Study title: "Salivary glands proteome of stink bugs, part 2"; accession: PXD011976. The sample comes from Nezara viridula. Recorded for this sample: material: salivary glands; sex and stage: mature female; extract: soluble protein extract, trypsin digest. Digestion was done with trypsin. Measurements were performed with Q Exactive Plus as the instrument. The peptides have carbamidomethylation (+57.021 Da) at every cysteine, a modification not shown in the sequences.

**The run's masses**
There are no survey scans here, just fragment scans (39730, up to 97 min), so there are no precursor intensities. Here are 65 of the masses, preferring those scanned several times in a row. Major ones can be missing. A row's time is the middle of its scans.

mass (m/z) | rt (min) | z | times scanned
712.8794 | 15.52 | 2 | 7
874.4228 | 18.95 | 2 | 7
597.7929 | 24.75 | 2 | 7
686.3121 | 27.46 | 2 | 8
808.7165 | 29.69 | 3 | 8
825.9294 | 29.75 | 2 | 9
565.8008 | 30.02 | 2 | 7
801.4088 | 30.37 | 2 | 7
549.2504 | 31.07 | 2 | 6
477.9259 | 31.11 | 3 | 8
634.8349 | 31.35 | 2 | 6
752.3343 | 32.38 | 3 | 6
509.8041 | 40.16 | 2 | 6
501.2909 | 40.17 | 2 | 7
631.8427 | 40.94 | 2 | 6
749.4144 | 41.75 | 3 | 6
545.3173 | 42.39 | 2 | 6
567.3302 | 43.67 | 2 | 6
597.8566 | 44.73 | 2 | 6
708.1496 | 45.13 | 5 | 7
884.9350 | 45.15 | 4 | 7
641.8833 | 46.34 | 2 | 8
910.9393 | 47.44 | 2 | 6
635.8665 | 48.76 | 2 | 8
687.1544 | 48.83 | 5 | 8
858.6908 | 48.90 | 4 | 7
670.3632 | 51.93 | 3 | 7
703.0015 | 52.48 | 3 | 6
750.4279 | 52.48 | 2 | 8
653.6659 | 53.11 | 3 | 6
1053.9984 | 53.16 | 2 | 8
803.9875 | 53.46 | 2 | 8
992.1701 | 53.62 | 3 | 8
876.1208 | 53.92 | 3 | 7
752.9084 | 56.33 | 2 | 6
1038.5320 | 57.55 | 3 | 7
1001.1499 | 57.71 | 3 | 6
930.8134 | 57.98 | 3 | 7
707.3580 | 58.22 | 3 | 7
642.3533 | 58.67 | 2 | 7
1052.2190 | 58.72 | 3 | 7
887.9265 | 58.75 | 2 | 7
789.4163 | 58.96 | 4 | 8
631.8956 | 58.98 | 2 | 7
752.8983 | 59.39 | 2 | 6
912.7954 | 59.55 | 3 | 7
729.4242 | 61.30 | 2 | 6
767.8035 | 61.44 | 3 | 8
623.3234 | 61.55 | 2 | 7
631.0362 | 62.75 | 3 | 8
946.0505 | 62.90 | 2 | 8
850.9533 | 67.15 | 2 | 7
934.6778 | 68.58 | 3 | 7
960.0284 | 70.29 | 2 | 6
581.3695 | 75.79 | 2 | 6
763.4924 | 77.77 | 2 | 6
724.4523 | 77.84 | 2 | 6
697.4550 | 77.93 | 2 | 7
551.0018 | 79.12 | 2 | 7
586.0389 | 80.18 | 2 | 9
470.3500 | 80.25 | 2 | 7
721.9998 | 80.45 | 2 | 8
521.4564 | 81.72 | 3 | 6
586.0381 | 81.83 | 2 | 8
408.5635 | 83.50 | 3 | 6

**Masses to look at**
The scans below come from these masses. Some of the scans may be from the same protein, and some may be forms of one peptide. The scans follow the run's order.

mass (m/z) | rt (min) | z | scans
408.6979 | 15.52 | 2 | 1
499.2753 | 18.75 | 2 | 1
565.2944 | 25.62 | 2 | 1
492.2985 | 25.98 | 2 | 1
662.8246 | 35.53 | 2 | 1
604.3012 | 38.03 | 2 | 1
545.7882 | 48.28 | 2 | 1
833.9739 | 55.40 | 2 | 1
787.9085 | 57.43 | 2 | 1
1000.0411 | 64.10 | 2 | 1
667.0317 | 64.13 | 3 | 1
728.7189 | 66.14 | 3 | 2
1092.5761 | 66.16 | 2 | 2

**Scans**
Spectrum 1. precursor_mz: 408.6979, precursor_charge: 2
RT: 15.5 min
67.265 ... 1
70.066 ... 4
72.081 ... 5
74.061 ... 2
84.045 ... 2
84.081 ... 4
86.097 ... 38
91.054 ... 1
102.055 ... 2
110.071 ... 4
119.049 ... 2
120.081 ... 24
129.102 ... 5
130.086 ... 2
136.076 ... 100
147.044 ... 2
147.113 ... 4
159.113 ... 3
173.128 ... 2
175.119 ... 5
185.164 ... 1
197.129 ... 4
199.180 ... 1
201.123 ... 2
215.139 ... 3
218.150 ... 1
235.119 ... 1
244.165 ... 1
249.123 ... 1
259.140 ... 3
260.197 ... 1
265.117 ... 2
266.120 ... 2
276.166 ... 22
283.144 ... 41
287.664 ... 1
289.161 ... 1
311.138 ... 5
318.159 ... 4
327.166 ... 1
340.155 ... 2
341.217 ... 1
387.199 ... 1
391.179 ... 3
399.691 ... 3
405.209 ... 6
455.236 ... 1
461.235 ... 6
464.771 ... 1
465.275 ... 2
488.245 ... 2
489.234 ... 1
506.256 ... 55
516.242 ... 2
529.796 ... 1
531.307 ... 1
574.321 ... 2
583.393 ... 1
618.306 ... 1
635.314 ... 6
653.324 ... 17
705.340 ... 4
First choice: unidentified

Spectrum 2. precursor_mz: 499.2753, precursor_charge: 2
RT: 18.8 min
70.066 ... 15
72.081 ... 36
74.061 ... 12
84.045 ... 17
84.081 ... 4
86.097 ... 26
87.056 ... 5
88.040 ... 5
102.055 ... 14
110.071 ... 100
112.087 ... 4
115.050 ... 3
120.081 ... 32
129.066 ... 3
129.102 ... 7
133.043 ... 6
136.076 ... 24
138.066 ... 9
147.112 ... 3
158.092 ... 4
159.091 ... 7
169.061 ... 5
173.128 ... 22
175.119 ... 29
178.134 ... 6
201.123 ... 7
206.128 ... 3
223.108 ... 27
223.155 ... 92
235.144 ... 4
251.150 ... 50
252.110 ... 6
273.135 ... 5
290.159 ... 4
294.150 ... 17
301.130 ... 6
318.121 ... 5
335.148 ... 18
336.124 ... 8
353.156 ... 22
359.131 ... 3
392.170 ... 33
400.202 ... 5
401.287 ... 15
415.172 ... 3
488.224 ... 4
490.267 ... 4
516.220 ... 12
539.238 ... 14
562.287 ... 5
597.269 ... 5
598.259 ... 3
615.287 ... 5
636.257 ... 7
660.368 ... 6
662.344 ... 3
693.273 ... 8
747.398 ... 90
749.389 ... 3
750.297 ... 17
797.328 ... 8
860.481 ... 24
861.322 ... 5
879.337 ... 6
First choice: HISSGDILR
ID confidence: confident, 99%
Alternative assignments: -
Annotated peaks: 175.12 y1, 401.29 y3, 660.37 y6, 747.40 y7, 860.48 y8, 251.15 b2, 158.09 y1-NH3, 223.16 a2, 490.27 prec-H2O(2+), 173.13 internal-IS-CO, 201.12 internal-IS, 86.10 imm(L/I), 88.04 imm(D), 110.07 imm(H), 112.09 imm(R-NH3)

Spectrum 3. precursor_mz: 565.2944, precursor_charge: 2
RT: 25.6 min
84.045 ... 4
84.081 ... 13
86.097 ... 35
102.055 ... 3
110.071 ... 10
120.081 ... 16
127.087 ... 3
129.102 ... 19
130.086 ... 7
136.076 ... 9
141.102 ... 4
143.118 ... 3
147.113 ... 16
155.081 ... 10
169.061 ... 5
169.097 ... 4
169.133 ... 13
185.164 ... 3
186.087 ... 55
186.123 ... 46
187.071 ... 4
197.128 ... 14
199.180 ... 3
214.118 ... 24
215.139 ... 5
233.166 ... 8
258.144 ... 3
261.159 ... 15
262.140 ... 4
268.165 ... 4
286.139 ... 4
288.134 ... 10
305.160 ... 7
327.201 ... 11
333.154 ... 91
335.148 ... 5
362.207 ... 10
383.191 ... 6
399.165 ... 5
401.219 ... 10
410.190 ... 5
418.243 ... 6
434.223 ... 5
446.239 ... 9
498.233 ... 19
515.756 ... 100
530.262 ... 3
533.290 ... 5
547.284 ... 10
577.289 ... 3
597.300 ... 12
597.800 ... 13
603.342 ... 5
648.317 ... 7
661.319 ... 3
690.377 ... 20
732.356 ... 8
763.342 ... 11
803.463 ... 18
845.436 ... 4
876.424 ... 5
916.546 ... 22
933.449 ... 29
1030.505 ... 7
First choice: VPGLDDVTGEK
ID confidence: fairly confident, 90%
Alternative assignments: -
Annotated peaks: 147.11 y1, 434.22 y4, 533.29 y5, 648.32 y6, 763.34 y7, 876.42 y8, 933.45 y9, 1030.51 y10, 515.76 y10(2+), 197.13 b2, 129.10 y1-H2O, 130.09 y1-NH3, 258.14 y2-H2O, 169.13 a2, 268.17 internal-PGL, 286.14 internal-GLD, 383.19 internal-PGLD, 84.05 imm(E-H2O), 84.08 imm(K-NH3), 86.10 imm(L/I), 102.06 imm(E)

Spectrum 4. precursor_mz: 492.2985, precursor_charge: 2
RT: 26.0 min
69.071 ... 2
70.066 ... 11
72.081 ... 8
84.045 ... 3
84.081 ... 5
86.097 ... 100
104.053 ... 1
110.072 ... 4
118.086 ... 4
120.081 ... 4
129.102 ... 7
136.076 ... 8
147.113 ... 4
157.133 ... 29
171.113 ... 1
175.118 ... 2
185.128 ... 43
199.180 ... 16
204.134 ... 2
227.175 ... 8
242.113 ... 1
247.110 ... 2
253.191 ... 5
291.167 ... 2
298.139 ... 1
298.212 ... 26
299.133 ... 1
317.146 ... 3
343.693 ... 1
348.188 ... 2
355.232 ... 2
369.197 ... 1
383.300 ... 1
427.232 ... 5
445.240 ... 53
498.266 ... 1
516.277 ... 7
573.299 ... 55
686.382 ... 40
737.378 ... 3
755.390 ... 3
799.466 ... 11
First choice: ALILGAPGSGK
ID confidence: confident, 99%
Alternative assignments: -
Annotated peaks: 147.11 y1, 204.13 y2, 291.17 y3, 348.19 y4, 445.24 y5, 516.28 y6, 573.30 y7, 686.38 y8, 343.69 y8(2+), 799.47 y9, 185.13 b2, 298.21 b3, 129.10 y1-H2O, 427.23 y5-H2O, 498.27 y6-H2O, 157.13 a2, 171.11 internal-LG, 199.18 internal-LI-CO, 227.18 internal-LI, 242.11 internal-PGS, 299.13 internal-PGSG, 355.23 internal-ILGA, 70.07 imm(P), 84.08 imm(K-NH3), 86.10 imm(L/I)

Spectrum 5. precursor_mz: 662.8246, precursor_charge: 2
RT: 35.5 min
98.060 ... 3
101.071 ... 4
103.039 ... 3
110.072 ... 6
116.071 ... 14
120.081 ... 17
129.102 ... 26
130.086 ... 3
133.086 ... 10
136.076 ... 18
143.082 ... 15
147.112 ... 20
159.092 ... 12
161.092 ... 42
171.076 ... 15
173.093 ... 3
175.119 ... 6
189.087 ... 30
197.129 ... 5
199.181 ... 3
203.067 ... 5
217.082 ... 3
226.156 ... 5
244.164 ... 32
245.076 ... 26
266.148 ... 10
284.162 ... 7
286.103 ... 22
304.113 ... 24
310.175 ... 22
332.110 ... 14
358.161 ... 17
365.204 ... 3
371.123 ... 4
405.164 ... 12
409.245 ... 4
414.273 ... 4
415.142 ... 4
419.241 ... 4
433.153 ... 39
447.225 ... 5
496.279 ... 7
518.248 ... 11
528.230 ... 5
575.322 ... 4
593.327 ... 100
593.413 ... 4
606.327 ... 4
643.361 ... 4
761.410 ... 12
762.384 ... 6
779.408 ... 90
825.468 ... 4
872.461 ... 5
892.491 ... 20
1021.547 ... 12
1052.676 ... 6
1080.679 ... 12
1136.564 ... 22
First choice: TSDEIWPSVYK
ID confidence: confident, 99%
Alternative assignments: -
Annotated peaks: 147.11 y1, 310.18 y2, 409.25 y3, 496.28 y4, 593.33 y5, 779.41 y6, 892.49 y7, 1021.55 y8, 1136.56 y9, 189.09 b2, 304.11 b3, 433.15 b4, 129.10 y1-H2O, 130.09 y1-NH3, 575.32 y5-H2O, 761.41 y6-H2O, 762.38 y6-NH3, 171.08 b2-H2O, 286.10 b3-H2O, 415.14 b4-H2O, 528.23 b5-H2O, 161.09 a2, 405.16 a4, 203.07 internal-SD, 217.08 internal-DE-CO, 245.08 internal-DE, 266.15 internal-PSV-H2O, 284.16 internal-PSV, 332.11 internal-SDE, 358.16 internal-DEI, 447.23 internal-PSVY, 136.08 imm(Y), 159.09 imm(W)

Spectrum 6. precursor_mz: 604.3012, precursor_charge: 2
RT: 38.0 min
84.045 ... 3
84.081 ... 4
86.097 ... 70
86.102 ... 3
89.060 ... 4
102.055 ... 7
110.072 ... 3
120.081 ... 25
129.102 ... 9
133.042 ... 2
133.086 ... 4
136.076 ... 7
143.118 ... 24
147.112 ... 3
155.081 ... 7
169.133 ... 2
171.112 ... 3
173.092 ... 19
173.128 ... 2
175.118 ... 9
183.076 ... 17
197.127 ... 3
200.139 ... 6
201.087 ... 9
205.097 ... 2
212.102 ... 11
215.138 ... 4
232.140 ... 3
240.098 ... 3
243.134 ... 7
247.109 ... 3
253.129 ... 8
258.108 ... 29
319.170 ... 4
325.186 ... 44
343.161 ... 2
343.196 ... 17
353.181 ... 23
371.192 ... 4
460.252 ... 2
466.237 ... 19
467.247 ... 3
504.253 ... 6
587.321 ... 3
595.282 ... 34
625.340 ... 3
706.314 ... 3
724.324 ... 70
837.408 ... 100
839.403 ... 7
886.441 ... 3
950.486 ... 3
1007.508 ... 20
First choice: EAGILEEFSGR
ID confidence: confident, 99%
Alternative assignments: -
Annotated peaks: 175.12 y1, 232.14 y2, 319.17 y3, 466.24 y4, 595.28 y5, 724.32 y6, 837.41 y7, 950.49 y8, 1007.51 y9, 201.09 b2, 258.11 b3, 371.19 b4, 706.31 y6-H2O, 183.08 b2-H2O, 240.10 b3-H2O, 353.18 b4-H2O, 102.06 a1, 173.09 a2, 343.20 a4, 143.12 internal-GI-CO, 171.11 internal-GI, 215.14 internal-LE-CO, 243.13 internal-LE, 84.05 imm(E-H2O), 86.10 imm(L/I), 120.08 imm(F)

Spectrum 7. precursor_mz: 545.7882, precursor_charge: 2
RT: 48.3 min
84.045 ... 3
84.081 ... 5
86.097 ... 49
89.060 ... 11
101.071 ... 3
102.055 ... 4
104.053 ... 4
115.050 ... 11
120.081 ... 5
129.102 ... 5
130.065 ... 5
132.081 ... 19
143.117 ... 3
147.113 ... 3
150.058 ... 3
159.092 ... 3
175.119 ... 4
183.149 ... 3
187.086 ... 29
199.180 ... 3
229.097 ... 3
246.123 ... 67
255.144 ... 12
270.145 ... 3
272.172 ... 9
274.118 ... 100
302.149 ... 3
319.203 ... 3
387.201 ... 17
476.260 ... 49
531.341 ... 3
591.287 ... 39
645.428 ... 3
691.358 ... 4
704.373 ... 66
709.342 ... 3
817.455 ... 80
First choice: SWLLDGFPR
ID confidence: confident, 99%
Alternative assignments: -
Annotated peaks: 175.12 y1, 272.17 y2, 476.26 y4, 591.29 y5, 704.37 y6, 817.46 y7, 274.12 b2, 387.20 b3, 255.14 y2-NH3, 246.12 a2, 302.15 internal-GFP, 86.10 imm(L/I), 120.08 imm(F), 159.09 imm(W)

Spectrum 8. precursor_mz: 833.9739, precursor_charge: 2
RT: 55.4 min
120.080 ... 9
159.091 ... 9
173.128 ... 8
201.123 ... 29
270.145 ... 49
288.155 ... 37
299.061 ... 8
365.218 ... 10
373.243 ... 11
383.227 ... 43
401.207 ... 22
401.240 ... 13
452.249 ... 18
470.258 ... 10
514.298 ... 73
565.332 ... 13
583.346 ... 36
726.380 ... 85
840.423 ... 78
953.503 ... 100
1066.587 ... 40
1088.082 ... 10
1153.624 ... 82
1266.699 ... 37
First choice: ISSLLSILNPDLPER
ID confidence: confident, 99%
Alternative assignments: -
Annotated peaks: 401.21 y3, 514.30 y4, 726.38 y6, 840.42 y7, 953.50 y8, 1066.59 y9, 1266.70 y11, 201.12 b2, 288.16 b3, 401.24 b4, 1153.62 b11, 270.15 b3-H2O, 383.23 b4-H2O, 583.35 b6-H2O, 173.13 a2, 373.24 a4

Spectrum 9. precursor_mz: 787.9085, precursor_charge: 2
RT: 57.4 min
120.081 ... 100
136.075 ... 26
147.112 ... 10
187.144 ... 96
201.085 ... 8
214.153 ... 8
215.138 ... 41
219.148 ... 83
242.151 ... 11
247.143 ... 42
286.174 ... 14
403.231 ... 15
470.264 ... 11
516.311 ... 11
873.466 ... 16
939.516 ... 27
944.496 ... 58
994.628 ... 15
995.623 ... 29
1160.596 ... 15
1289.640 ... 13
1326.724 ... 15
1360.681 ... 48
First choice: not identified

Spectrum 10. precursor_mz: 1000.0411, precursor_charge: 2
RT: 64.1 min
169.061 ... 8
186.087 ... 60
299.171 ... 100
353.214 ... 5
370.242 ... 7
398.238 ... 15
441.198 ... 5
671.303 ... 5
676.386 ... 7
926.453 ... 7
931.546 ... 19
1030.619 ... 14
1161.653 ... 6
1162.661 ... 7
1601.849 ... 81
First choice: GQLVPDEVMVGVVLSEISK
ID confidence: fairly confident, 90%
Alternative assignments: -
Annotated peaks: 676.39 y6, 931.55 y9, 1030.62 y10, 1161.65 y11, 1601.85 y15, 186.09 b2, 299.17 b3, 398.24 b4, 169.06 b2-NH3, 370.24 a4, 441.20 internal-VPDE, 671.30 internal-PDEVMV, 1162.66 y11 isotope

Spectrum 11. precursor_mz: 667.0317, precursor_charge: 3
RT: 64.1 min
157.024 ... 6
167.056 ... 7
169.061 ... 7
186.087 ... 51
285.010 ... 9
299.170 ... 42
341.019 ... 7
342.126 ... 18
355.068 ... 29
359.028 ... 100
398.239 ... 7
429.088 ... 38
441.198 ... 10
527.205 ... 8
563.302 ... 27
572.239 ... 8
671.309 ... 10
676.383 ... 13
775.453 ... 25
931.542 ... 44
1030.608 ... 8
The same neutral mass as scan 10, at another charge and at about the same time. Shared peaks include scan 10's b2, b3, b4, y6, y9 and y10.
First choice: GQLVPDEVMVGVVLSEISK
ID confidence: fairly confident, 90%
Alternative assignments: -
Annotated peaks: 563.30 y5, 676.38 y6, 775.45 y7, 931.54 y9, 1030.61 y10, 186.09 b2, 299.17 b3, 398.24 b4, 169.06 b2-NH3, 342.13 internal-PDE, 441.20 internal-VPDE, 572.24 internal-PDEVM, 671.31 internal-PDEVMV

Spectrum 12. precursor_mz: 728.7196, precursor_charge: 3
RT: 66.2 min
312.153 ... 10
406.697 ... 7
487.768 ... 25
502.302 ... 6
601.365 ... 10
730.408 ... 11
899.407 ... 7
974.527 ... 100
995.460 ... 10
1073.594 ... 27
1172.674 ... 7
First choice: EAPVDAAMNLVVPFEVIVDR
ID confidence: fairly confident, 90%
Alternative assignments: -
Annotated peaks: 502.30 y4, 601.37 y5, 730.41 y6, 974.53 y8, 487.77 y8(2+), 1073.59 y9, 1172.67 y10, 995.46 b10-NH3, 312.15 internal-PVD

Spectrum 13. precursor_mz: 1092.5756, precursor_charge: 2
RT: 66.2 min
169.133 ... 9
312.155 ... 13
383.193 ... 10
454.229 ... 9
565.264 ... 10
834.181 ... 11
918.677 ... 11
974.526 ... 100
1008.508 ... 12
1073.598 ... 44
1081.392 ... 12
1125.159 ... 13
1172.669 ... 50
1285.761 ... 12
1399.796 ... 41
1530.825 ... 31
Same neutral mass as scan 12, at another charge and at about the same time. The peaks in common include that scan's y8, y9 and y10.
First choice: EAPVDAAMNLVVPFEVIVDR
ID confidence: fairly confident, 90%
Alternative assignments: -
Annotated peaks: 974.53 y8, 1073.60 y9, 1172.67 y10, 1285.76 y11, 1399.80 y12, 1530.83 y13, 565.26 b6-H2O, 312.16 internal-PVD, 383.19 internal-APVD, 454.23 internal-PVDAA

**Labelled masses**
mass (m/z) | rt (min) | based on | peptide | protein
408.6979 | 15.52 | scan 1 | unknown | -
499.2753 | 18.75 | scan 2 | HISSGDILR | Adk3
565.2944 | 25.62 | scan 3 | VPGLDDVTGEK | Adk3
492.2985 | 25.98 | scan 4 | ALILGAPGSGK | Adk3
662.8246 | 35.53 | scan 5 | TSDEIWPSVYK | Adk3
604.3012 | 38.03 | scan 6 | EAGILEEFSGR | Adk3
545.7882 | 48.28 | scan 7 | SWLLDGFPR | Adk3
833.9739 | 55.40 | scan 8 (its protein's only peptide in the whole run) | ISSLLSILNPDLPER | Golgi to ER traffic protein 4 homolog (A0A9P0E5T0) (rests on one peptide)
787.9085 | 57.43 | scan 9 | unknown | -
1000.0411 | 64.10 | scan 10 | GQLVPDEVMVGVVLSEISK | Adk3
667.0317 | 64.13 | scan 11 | GQLVPDEVMVGVVLSEISK | Adk3
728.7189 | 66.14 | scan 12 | EAPVDAAMNLVVPFEVIVDR | Adk3
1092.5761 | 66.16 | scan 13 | EAPVDAAMNLVVPFEVIVDR | Adk3

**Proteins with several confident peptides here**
- Scans 2, 3, 4, 5, 6, 7, 10, 11, 12 and 13: 8 peptides of GTP:AMP phosphotransferase, mitochondrial (Adk3, A0A9P0HKY6). These scans cover residues 7-17, 32-40, 60-78, 83-91, 102-121, 144-154 and 186-207 of its 222 residues.